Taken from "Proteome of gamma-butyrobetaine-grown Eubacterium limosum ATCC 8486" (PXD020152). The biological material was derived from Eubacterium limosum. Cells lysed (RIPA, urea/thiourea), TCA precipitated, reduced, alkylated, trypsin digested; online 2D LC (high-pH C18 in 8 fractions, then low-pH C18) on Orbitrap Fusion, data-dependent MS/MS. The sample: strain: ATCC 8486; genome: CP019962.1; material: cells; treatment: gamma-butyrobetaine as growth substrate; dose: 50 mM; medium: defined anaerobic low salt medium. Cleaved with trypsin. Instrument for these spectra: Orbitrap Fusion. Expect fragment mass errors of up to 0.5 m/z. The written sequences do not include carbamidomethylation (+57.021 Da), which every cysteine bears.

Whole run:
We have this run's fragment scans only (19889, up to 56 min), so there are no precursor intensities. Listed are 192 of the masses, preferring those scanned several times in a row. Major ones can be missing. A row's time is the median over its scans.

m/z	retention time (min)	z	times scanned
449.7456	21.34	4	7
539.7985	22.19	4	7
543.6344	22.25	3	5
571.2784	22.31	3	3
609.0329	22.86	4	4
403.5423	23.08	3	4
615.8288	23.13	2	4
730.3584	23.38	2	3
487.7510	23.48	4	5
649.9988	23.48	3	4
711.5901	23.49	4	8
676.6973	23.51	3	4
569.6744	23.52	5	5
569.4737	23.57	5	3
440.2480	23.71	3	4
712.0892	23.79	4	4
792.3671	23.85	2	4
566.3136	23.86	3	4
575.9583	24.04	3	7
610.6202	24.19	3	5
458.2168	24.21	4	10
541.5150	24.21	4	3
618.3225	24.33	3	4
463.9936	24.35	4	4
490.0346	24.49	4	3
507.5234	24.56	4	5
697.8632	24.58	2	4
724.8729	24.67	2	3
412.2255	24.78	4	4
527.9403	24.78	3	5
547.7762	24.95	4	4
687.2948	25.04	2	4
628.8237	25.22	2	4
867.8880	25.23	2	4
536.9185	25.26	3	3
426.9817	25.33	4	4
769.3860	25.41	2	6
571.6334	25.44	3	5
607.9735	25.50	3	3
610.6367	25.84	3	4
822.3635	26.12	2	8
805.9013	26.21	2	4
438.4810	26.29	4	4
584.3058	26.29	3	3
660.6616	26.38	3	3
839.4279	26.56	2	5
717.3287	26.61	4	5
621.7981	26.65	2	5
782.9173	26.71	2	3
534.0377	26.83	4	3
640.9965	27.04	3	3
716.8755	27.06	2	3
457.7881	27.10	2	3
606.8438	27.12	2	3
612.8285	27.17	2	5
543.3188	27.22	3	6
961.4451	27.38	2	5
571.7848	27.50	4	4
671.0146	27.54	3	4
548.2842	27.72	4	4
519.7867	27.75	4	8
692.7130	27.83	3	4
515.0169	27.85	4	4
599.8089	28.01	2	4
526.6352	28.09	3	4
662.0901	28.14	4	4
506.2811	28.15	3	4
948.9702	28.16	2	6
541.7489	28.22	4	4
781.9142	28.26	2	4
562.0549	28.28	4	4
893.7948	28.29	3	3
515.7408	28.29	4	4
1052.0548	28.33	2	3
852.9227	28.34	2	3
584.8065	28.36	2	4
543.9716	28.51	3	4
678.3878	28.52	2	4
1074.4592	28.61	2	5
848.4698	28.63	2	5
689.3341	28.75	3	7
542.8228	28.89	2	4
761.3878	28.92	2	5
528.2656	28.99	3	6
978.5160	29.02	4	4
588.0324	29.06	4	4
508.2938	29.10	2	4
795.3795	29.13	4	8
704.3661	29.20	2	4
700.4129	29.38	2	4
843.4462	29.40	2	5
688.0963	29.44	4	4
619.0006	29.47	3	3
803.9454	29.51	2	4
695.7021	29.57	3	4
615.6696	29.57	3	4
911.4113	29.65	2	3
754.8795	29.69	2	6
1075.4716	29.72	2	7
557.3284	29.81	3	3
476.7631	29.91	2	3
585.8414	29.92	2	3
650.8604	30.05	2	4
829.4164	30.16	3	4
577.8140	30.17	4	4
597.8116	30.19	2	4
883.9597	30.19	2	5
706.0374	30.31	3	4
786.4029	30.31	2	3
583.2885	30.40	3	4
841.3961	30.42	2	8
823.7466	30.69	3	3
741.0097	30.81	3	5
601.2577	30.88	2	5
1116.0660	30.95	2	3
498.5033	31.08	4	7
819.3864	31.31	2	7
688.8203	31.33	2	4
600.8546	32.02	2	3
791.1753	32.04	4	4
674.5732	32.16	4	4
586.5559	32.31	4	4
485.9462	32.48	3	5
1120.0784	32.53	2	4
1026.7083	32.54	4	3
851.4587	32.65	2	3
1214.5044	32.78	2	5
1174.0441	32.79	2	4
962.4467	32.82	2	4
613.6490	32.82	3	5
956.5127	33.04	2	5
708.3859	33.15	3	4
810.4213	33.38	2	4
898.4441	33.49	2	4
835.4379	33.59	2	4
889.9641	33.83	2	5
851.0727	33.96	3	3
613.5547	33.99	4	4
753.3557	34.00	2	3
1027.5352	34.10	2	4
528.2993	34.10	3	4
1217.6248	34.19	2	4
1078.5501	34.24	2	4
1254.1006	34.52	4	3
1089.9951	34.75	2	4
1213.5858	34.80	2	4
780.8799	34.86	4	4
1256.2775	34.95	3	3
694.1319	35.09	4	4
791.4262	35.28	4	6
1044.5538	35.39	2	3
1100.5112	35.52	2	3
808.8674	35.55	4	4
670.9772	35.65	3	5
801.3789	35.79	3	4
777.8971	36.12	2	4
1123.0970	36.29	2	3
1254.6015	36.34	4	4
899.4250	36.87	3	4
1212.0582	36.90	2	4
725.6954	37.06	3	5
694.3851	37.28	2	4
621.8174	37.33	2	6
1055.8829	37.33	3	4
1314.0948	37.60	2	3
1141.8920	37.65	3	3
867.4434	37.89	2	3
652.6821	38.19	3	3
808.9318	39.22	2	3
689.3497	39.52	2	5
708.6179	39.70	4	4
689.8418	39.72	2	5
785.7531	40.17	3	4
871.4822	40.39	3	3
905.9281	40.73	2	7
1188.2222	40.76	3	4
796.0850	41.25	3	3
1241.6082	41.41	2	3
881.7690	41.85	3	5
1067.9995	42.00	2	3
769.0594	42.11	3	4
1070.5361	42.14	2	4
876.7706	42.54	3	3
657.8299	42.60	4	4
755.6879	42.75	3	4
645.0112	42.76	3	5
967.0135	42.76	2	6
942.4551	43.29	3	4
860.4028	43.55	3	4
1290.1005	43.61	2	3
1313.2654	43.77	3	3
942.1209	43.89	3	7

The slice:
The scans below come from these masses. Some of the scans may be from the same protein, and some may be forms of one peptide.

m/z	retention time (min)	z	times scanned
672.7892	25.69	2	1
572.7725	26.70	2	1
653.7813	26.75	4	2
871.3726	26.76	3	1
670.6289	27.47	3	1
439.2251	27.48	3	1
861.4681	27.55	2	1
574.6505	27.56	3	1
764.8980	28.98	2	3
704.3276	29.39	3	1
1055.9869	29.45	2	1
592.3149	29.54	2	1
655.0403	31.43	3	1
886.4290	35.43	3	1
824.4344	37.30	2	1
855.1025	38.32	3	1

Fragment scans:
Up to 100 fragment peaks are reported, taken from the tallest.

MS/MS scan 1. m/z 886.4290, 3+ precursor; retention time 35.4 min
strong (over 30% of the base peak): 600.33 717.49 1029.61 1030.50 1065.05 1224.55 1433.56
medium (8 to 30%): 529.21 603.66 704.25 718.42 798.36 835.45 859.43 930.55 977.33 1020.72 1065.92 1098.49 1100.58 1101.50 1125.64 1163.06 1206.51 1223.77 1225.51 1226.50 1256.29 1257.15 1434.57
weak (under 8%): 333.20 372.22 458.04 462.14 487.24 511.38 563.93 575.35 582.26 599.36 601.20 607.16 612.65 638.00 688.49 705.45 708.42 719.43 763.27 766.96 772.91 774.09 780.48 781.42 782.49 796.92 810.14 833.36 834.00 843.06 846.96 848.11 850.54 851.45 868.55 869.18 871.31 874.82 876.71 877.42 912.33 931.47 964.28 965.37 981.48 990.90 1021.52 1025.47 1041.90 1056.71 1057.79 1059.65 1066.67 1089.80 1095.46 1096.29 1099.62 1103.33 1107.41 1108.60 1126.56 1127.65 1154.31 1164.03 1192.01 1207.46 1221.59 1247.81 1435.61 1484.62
Possible peptides:
- IDASAAAPTPETVPLQMEMEIEGEK (confidence 0.99)
Identified fragments:
ion	m/z
y3	333.20
y4	462.14
y5	575.35
y6	704.25
y7	835.45
y8	964.28
y9	1095.46
y10	1223.77
y12	1433.56
y12(2+)	717.49
y13(2+)	766.96
y16(2+)	930.55
y18(2+)	1029.61
y19(2+)	1065.05
y20(2+)	1100.58
b5	458.04
b6	529.21
b7	600.33
b9	798.36
b12	1125.64
b13	1224.55
b19(2+)	977.33
b21(2+)	1098.49
b22(2+)	1163.06
b24(2+)	1256.29
y18-H2O(2+)	1020.72
b7-H2O	582.26
b10-H2O	877.42
b7 isotope	601.20
y9 isotope	1096.29
b12 isotope	1126.56
b13 isotope	1225.51

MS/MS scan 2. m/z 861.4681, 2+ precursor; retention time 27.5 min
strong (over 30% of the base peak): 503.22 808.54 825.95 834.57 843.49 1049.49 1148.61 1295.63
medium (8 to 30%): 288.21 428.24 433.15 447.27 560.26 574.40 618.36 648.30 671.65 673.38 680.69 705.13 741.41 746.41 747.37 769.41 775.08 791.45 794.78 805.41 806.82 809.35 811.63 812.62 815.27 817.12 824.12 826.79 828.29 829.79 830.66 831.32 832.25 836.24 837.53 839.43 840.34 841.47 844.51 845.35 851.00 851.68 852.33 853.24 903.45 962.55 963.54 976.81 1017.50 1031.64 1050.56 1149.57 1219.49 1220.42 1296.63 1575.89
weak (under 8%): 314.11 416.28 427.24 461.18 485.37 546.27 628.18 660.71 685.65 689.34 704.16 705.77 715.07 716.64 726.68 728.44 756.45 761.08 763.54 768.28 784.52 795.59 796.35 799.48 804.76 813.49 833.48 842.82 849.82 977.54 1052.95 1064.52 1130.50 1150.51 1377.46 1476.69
Possible peptides:
- IAEIFVSTDKDGTVVK (confidence 0.99)
Identified fragments:
ion	m/z
y5	503.22
y6	618.36
y7	746.41
y9	962.55
y10	1049.49
y11	1148.61
y12	1295.63
y12(2+)	648.30
y13(2+)	705.13
y14(2+)	769.41
b3	314.11
b4	427.24
b5	574.40
b6	673.38
b11	1219.49
b13(2+)	689.34
b14	1476.69
b15	1575.89
y4-H2O	428.24
y5-H2O	485.37
y7-H2O	728.44
y11-H2O	1130.50
b8-H2O	843.49
a5	546.27
precursor-H2O(2+)	852.33
b8-H2O isotope	844.51
y9 isotope	963.54
y10 isotope	1050.56
y11 isotope	1149.57
b11 isotope	1220.42
y12 isotope	1296.63

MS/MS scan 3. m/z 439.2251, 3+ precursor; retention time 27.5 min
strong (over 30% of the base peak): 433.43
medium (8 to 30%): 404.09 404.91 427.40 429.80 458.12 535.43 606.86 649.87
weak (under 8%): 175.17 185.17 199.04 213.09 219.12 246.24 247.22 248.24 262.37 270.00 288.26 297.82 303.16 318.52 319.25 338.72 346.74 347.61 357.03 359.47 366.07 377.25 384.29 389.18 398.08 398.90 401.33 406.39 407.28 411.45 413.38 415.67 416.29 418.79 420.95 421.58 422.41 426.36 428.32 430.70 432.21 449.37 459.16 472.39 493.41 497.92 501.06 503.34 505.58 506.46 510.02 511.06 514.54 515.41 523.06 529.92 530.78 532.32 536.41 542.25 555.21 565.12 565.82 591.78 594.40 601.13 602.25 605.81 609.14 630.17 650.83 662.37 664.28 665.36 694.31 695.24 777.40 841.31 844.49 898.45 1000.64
Possible peptides:
- QCIHDGFGLIR (confidence 0.90)
- QCIHDGFGLLR (confidence 0.05)
I/L variants: identical fragment masses.
Identified fragments for the first candidate:
ion	m/z
y2	288.26
y3	401.33
b7(2+)	429.80
precursor-H2O(3+)	433.43

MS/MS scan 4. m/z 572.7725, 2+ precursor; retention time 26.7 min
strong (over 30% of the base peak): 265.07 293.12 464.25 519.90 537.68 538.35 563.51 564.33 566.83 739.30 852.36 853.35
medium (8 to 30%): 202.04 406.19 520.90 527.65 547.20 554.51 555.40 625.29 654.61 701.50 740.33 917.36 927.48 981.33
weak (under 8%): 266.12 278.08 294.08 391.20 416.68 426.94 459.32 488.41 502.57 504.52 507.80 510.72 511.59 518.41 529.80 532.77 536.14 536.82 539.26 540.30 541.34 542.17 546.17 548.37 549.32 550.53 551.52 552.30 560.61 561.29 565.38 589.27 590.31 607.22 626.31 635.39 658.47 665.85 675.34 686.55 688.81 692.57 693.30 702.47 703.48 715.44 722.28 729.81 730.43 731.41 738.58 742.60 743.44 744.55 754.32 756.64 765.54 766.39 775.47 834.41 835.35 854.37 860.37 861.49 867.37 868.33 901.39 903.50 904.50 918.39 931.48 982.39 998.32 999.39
Possible peptides:
- YEINSPYMK (confidence 0.90)
- YEINSPFM[Oxidation]K (confidence 0.10)
Another sequence also explains some of the peaks.
Identified fragments for the first candidate:
ion	m/z
y2	278.08
y4	538.35
y5	625.29
y6	739.30
y7	852.36
b2	293.12
b3	406.19
b7	867.37
b8	998.32
y6-NH3	722.28
y7-H2O	834.41
y7-NH3	835.35
b5-H2O	589.27
a2	265.07
b8-NH3 or y8	981.33
precursor-H2O(2+)	563.51
y4 isotope	539.26
y5 isotope	626.31
y6 isotope	740.33
y7 isotope	853.35
b7 isotope	868.33

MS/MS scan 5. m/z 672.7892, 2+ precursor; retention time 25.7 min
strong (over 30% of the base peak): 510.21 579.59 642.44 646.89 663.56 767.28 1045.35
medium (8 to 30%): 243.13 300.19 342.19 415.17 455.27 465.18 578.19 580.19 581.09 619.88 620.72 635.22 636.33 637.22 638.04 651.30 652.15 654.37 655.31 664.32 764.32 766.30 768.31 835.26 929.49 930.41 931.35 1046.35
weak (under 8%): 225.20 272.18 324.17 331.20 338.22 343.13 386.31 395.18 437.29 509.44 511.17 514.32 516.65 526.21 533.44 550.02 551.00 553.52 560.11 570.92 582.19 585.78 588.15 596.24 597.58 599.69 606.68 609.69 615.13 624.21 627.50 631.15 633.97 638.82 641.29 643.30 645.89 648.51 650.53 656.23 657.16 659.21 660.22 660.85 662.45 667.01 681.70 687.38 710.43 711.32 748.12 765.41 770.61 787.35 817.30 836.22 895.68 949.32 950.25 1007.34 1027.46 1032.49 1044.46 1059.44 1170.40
Possible peptides:
- DAIDYGEAN[Deamidated]GYR (confidence 0.98)
Identified fragments:
ion	m/z
y2	338.22
y3	395.18
y4	510.21
y5	581.09
y7	767.28
y8	930.41
y9	1045.35
y10(2+)	579.59
b3	300.19
b4	415.17
b5	578.19
b6	635.22
b7	764.32
b8	835.26
b9	950.25
b10	1007.34
b11	1170.40
y9-H2O	1027.46
b5-H2O	560.11
b8-H2O	817.30
a3	272.18
precursor-H2O(2+)	663.56
y4 isotope	511.17
y5 isotope	582.19
b7 isotope	765.41
y7 isotope	768.31
b8 isotope	836.22
y8 isotope	931.35
y9 isotope	1046.35

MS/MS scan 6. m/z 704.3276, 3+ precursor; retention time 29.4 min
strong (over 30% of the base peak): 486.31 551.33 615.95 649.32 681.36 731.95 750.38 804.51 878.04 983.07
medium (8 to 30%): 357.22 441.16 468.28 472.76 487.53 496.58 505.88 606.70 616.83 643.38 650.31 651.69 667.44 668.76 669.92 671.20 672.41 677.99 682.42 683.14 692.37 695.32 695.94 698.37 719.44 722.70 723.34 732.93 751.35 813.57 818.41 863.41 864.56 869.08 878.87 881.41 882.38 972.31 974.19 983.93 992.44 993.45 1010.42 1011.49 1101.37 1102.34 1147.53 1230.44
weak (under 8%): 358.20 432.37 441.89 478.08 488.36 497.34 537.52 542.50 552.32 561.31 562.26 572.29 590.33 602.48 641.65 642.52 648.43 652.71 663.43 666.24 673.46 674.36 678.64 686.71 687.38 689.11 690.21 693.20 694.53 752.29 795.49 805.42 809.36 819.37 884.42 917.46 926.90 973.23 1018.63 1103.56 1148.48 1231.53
Possible peptides:
- VAGHLTDDYEEMTYEPLK (confidence 0.99)
Identified fragments:
ion	m/z
y3	357.22
y4	486.31
y5	649.32
y6	750.38
y7	881.41
y7(2+)	441.16
y8	1010.42
y8(2+)	505.88
y10(2+)	651.69
b8	809.36
b9	972.31
b10	1101.37
b10(2+)	551.33
b11	1230.44
b11(2+)	615.95
b12(2+)	681.36
b13(2+)	731.95
b14(2+)	813.57
b15(2+)	878.04
b17(2+)	983.07
y4-H2O	468.28
y7-H2O	863.41
y8-H2O	992.44
b11-H2O(2+)	606.70
b12-H2O(2+)	672.41
b14-H2O(2+)	804.51
precursor-H2O(3+)	698.37
y3 isotope	358.20
y5 isotope	650.31
y6 isotope	751.35
y7 isotope	882.38
b9 isotope	973.23
y8 isotope	1011.49
b10 isotope	1102.34
b11 isotope	1231.53

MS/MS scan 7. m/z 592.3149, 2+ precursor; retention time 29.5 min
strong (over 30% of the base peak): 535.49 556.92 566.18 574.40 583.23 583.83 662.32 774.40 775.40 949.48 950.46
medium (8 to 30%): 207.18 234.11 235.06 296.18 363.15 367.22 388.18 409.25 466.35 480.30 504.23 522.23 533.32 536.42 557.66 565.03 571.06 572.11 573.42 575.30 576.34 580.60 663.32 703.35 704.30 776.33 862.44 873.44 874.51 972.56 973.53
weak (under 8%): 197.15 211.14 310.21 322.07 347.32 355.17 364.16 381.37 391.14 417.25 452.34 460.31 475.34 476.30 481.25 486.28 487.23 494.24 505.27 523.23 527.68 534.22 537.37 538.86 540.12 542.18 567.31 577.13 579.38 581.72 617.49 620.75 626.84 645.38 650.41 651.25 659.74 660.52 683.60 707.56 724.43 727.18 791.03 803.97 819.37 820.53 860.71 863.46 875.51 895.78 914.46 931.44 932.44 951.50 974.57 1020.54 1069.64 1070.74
Possible peptides:
- YASSISDLISK (confidence 0.99)
Identified fragments:
ion	m/z
y2	234.11
y3	347.32
y4	460.31
y5	575.30
y6	662.32
y7	775.40
y7(2+)	388.18
y8	862.44
y9	949.48
y10	1020.54
b2	235.06
b3	322.07
b4	409.25
b5	522.23
y6-NH3	645.38
y9-H2O	931.44
y9-H2O(2+)	466.35
b4-H2O	391.14
b5-H2O	504.23
b8-H2O	819.37
a2	207.18
a5	494.24
precursor-H2O(2+)	583.23
b5-H2O isotope	505.27
b5 isotope	523.23
y5 isotope	576.34
y6 isotope	663.32
y7 isotope	776.33
y8 isotope	863.46

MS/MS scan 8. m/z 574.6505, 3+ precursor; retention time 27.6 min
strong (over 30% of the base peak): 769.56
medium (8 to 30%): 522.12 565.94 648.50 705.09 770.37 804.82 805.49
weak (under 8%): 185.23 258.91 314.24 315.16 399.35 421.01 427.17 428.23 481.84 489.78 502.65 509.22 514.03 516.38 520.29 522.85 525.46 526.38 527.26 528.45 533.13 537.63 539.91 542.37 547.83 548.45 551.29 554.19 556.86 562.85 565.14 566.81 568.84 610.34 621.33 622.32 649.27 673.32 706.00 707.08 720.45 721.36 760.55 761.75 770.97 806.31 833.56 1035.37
The same neutral mass as scan 2, at another charge and at about the same time. Recurring here: scan 2's b3, y12(2+), y13(2+) and y14(2+).
Possible peptides:
- IAEIFVSTDKDGTVVK (confidence 0.90)
Identified fragments:
ion	m/z
y9(2+)	481.84
y10(2+)	525.46
y12(2+)	648.50
y13(2+)	705.09
y14(2+)	769.56
y15(2+)	804.82
b2	185.23
b3	314.24
b11(2+)	610.34
y4-H2O	428.23
y11-H2O(2+)	565.94

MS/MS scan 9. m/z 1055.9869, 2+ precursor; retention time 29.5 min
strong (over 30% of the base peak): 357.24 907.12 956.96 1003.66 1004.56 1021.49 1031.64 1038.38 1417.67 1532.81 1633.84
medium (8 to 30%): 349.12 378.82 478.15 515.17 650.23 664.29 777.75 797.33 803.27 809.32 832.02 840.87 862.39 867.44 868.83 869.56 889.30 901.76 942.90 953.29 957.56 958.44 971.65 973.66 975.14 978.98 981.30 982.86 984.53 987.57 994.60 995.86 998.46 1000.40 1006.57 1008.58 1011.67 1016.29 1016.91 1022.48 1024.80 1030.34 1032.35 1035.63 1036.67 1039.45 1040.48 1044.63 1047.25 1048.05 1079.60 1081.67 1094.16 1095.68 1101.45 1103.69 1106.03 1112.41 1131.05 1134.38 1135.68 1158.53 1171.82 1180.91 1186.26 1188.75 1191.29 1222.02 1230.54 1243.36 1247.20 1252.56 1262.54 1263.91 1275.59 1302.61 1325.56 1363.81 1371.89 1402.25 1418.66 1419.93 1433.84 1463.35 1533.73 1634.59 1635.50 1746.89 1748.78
The same neutral mass as scan 6, in a different charge state and at about the same time. Shared peaks include scan 6's b8, b10, b11 and y3.
Possible peptides:
- VAGHLTDDYEEMTYEPLK (confidence 0.90)
Identified fragments:
ion	m/z
y3	357.24
y10	1302.61
y11	1417.67
y12	1532.81
y13	1633.84
y14	1746.89
y17(2+)	1006.57
b5	478.15
b8	809.32
b10	1101.45
b11	1230.54
precursor-H2O(2+)	1047.25
y11 isotope	1418.66
y12 isotope	1533.73

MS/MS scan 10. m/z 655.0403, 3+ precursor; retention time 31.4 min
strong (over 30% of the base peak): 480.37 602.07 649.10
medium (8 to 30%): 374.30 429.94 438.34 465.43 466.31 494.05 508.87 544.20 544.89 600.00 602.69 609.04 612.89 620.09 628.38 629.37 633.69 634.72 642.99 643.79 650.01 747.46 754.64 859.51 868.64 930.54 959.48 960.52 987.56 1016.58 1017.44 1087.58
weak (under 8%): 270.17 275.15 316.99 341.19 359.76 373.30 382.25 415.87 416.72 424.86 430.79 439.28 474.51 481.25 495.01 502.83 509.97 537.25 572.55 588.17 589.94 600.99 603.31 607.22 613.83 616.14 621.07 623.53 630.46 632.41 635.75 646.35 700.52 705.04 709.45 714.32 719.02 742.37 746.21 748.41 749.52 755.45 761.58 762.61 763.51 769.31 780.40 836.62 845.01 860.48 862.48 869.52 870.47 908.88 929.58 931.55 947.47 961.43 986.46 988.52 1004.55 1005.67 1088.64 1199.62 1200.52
Possible peptides:
- QVTLAHIIAGPDPIVYQK (confidence 0.99)
Identified fragments:
ion	m/z
y2	275.15
y3	438.34
y4	537.25
y6	747.46
y6(2+)	374.30
y7	862.48
y8	959.48
y8(2+)	480.37
y9	1016.58
y9(2+)	508.87
y10	1087.58
y10(2+)	544.20
y14(2+)	761.58
y16(2+)	868.64
b10	1004.55
b10(2+)	502.83
b12(2+)	609.04
b16(2+)	845.01
b9-H2O	929.58
b9-NH3	930.54
b9-H2O(2+)	465.43
b10-NH3	987.56
b10-H2O(2+)	494.05
b12-H2O(2+)	600.00
b15-H2O(2+)	754.64
b8-NH3 or y16-H2O(2+)	859.51
precursor-H2O(3+)	649.10
y3 isotope	439.28
y6 isotope	748.41
b9-NH3 isotope	931.55
y8 isotope	960.52
b10-NH3 isotope	988.52
b10 isotope	1005.67
y9 isotope	1017.44
y10 isotope	1088.64

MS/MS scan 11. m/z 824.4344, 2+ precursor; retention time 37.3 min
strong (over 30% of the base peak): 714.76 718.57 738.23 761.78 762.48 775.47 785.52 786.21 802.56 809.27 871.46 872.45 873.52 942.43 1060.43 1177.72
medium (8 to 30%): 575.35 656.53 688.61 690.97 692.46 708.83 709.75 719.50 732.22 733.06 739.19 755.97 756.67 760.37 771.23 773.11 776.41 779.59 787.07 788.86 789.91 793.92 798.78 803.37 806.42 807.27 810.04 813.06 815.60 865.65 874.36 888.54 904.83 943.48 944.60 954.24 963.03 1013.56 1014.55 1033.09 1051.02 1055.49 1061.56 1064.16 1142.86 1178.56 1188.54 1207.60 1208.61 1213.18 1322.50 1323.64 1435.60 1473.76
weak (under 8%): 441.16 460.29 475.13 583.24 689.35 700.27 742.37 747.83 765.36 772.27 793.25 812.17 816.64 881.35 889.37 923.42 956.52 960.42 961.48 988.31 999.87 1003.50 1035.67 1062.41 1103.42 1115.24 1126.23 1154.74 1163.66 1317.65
Possible peptides:
- LVIDFGDLSLDEGVR (confidence 0.99)
Identified fragments:
ion	m/z
y4	460.29
y5	575.35
y6	688.61
y7	775.47
y8	888.54
y9	1003.50
y10	1060.43
y11	1207.60
y12	1322.50
y13	1435.60
y13(2+)	718.57
b4	441.16
b7	760.37
b9	960.42
b11	1188.54
b12	1317.65
b14	1473.76
b7-H2O	742.37
precursor-H2O(2+)	815.60
y7 isotope	776.41
y8 isotope	889.37
y10 isotope	1061.56
y11 isotope	1208.61

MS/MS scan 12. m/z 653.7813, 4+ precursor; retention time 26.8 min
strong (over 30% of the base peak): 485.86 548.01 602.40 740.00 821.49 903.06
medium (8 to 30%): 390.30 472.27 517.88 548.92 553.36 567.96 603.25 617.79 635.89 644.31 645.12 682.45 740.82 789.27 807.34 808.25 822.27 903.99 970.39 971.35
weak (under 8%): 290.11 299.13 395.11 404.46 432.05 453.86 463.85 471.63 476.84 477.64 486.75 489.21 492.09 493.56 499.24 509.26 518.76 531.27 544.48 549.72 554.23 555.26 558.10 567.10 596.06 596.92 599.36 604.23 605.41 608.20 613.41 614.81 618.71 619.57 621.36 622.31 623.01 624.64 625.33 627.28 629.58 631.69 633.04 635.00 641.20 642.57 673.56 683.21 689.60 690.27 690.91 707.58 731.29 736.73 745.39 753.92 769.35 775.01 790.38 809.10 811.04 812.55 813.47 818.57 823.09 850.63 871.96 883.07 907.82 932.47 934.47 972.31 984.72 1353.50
Possible peptides:
- GDKDDLYYYDEEAGEVKESDDR at M+1 (confidence 0.99)
Identified fragments:
ion	m/z
y2	290.11
y4	492.09
y5	621.36
y9(2+)	517.88
y10(2+)	553.36
y11(2+)	617.79
y12(2+)	682.45
y13(2+)	740.00
y14(2+)	821.49
y14(3+)	548.01
y15(2+)	903.06
y15(3+)	602.40
b5	531.27
b6	644.31
b7	807.34
b8	970.39
b8(2+)	485.86
b12(2+)	753.92
b6-NH3	627.28
b13(2+) or b7-H2O	789.27
y5 isotope	622.31
b7 isotope	808.25
b8 isotope	971.35

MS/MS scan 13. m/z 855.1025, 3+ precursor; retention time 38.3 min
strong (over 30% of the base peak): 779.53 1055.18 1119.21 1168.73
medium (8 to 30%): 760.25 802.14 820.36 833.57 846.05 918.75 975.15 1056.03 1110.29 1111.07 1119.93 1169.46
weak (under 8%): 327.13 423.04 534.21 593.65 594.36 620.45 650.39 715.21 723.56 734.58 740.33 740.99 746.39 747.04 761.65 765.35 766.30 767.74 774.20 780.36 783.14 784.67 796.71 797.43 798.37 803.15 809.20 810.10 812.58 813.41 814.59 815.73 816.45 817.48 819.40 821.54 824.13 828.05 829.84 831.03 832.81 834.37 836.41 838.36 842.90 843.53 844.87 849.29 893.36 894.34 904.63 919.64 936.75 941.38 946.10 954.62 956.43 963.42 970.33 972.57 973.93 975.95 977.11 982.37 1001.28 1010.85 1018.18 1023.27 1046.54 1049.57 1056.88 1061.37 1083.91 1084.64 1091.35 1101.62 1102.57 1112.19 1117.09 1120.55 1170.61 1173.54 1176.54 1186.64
Possible peptides:
- NIVQCLEDYEIPLYLSHTVTR (confidence 0.99)
Identified fragments:
ion	m/z
y7	813.41
y10	1186.64
y15(2+)	918.75
y16(2+)	975.15
y17(2+)	1055.18
y18(2+)	1119.21
y19(2+)	1168.73
y19(3+)	779.53
b3	327.13
b8	972.57
y18-H2O(2+)	1110.29
y7 isotope	814.59

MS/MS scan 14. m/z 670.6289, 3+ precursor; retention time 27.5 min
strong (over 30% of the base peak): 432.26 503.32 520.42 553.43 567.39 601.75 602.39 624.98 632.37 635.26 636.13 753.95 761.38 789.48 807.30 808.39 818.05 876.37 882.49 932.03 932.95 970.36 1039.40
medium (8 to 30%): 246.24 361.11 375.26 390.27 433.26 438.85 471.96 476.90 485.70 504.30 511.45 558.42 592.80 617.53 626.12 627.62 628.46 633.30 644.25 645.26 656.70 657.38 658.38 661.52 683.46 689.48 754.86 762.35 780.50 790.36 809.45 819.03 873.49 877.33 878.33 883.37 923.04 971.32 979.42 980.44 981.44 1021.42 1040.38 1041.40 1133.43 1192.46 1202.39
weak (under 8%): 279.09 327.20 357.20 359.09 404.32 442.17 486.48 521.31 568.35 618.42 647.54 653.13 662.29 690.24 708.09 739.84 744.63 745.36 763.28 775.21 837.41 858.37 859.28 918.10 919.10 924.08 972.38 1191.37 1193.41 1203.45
Possible peptides:
- GDKDDLYYYDEEAGEVK at M+1 (confidence 0.99)
Identified fragments:
ion	m/z
y2	246.24
y3	375.26
y4	432.26
y5	503.32
y6	632.37
y7	761.38
y8	876.37
y8(2+)	438.85
y9	1039.40
y9(2+)	520.42
y10	1202.39
y10(2+)	601.75
y11(2+)	683.46
y12(2+)	739.84
b6	644.25
b7	807.30
b7(2+)	404.32
b8	970.36
b8(2+)	485.70
b9	1133.43
b9(2+)	567.39
b10(2+)	624.98
b11(2+)	689.48
b12(2+)	753.95
b13(2+)	789.48
b14(2+)	818.05
b15(2+)	882.49
b16(2+)	932.03
y3-H2O	357.20
y8-H2O	858.37
y9-H2O	1021.42
y10-H2O(2+)	592.80
b8-H2O(2+)	476.90
b9-H2O(2+)	558.42
b13-H2O(2+)	780.50
b15-H2O(2+)	873.49
b16-H2O(2+)	923.04
y4 isotope	433.26
y5 isotope	504.30
y6 isotope	633.30
b6 isotope	645.26
y7 isotope	762.35
b7 isotope	808.39
y8 isotope	877.33
b8 isotope	971.32
y9 isotope	1040.38
y10 isotope	1203.45

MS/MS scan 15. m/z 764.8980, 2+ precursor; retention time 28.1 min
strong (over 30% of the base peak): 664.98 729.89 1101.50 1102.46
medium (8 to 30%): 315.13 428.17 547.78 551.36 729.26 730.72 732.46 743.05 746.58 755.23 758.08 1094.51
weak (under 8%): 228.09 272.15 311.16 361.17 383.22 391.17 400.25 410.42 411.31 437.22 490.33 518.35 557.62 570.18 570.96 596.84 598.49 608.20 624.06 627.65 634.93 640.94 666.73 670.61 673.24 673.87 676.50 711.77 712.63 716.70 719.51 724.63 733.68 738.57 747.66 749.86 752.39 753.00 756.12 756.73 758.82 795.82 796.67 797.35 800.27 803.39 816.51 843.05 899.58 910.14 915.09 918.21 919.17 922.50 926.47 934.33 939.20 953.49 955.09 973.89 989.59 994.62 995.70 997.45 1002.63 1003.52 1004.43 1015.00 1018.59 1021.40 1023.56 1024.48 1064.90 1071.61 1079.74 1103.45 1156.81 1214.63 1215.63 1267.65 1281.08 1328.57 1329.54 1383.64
Possible peptides:
- TVNLPSNAEIEDVK (confidence 0.99)
Identified fragments:
ion	m/z
y3	361.17
y4	490.33
y6	732.46
y7	803.39
y9	1004.43
y10	1101.50
y10(2+)	551.36
y11	1214.63
y12	1328.57
y12(2+)	664.98
b3	315.13
b4	428.17
b8	797.35
b9	926.47
y2-H2O	228.09
b10-H2O	1021.40
a4	400.25
y10 isotope	1102.46
y11 isotope	1215.63
y12 isotope	1329.54

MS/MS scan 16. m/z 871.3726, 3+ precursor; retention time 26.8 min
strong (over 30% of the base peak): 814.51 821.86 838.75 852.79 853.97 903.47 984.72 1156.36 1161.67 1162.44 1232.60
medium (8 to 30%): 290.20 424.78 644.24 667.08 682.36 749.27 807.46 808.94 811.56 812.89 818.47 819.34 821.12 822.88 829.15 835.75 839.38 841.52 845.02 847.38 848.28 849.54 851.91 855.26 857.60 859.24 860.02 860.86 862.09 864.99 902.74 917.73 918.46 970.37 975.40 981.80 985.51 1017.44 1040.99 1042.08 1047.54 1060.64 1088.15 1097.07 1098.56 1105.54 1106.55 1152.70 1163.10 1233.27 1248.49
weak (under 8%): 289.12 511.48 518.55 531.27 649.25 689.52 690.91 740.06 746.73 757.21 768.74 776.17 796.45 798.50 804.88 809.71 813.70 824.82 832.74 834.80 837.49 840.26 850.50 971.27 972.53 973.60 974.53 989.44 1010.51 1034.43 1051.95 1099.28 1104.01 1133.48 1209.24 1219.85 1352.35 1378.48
Possible peptides:
- GDKDDLYYYDEEAGEVKESDDR at M+1 (confidence 0.99)
Identified fragments:
ion	m/z
y2	290.20
y6	749.27
y7	848.28
y7(2+)	424.78
y9	1034.43
y10	1105.54
y12(2+)	682.36
y13(2+)	740.06
y16(2+)	984.72
y17(2+)	1040.99
y18(2+)	1098.56
y19(2+)	1156.36
b5	531.27
b6	644.24
b7	807.46
b8	970.37
b9	1133.48
b10	1248.49
b11(2+)	689.52
b18(2+)	1060.64
b19(2+)	1104.01
b20(2+)	1161.67
y9-NH3	1017.44
b14-H2O(2+)	808.94
b20-H2O(2+)	1152.70
b8 isotope	971.27
y10 isotope	1106.55

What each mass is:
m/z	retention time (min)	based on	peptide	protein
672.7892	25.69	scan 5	DAIDYGEAN[Deamidated]GYR	Vitamin B12-dependent ribonucleotide reductase (A0AAC9QWY7)
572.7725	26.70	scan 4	YEINSPYMK	Vitamin B12-dependent ribonucleotide reductase (A0AAC9QWY7)
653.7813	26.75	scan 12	GDKDDLYYYDEEAGEVKESDDR at M+1	Vitamin B12-dependent ribonucleotide reductase (A0AAC9QWY7)
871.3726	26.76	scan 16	GDKDDLYYYDEEAGEVKESDDR at M+1	Vitamin B12-dependent ribonucleotide reductase (A0AAC9QWY7)
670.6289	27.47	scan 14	GDKDDLYYYDEEAGEVK at M+1	Vitamin B12-dependent ribonucleotide reductase (A0AAC9QWY7)
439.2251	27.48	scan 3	QCIHDGFGLIR	Pyridine nucleotide-disulfide oxidoreductase (A0AAC9W302)
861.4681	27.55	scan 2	IAEIFVSTDKDGTVVK	Vitamin B12-dependent ribonucleotide reductase (A0AAC9QWY7)
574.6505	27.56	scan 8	IAEIFVSTDKDGTVVK	Vitamin B12-dependent ribonucleotide reductase (A0AAC9QWY7)
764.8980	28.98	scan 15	TVNLPSNAEIEDVK	Vitamin B12-dependent ribonucleotide reductase (A0AAC9QWY7)
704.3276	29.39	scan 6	VAGHLTDDYEEMTYEPLK	Vitamin B12-dependent ribonucleotide reductase (A0AAC9QWY7)
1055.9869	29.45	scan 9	VAGHLTDDYEEMTYEPLK	Vitamin B12-dependent ribonucleotide reductase (A0AAC9QWY7)
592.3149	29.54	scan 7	YASSISDLISK	Vitamin B12-dependent ribonucleotide reductase (A0AAC9QWY7)
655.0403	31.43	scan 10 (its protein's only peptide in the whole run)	QVTLAHIIAGPDPIVYQK	BMC domain-containing protein (A0A0U3E633) (rests on one peptide)
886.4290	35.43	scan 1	IDASAAAPTPETVPLQMEMEIEGEK	Vitamin B12-dependent ribonucleotide reductase (A0AAC9QWY7)
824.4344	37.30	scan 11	LVIDFGDLSLDEGVR	Pyridine nucleotide-disulfide oxidoreductase (A0AAC9W302)
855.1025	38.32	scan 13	NIVQCLEDYEIPLYLSHTVTR	Pyridine nucleotide-disulfide oxidoreductase (A0AAC9W302)

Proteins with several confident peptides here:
- Scans 1, 2, 4, 5, 6, 7, 8, 9, 12, 14, 15 and 16: 9 peptides of Vitamin B12-dependent ribonucleotide reductase (B2M23_17070, A0AAC9QWY7). These scans cover residues 148-169, 525-533, 542-559, 583-594, 721-734, 828-843, 889-899 and 922-946 of its 979 residues.
- Scans 3, 11 and 13: 3 peptides of Pyridine nucleotide-disulfide oxidoreductase (B2M23_09215, A0AAC9W302). These scans cover residues 44-54, 197-217 and 395-409 of its 419 residues.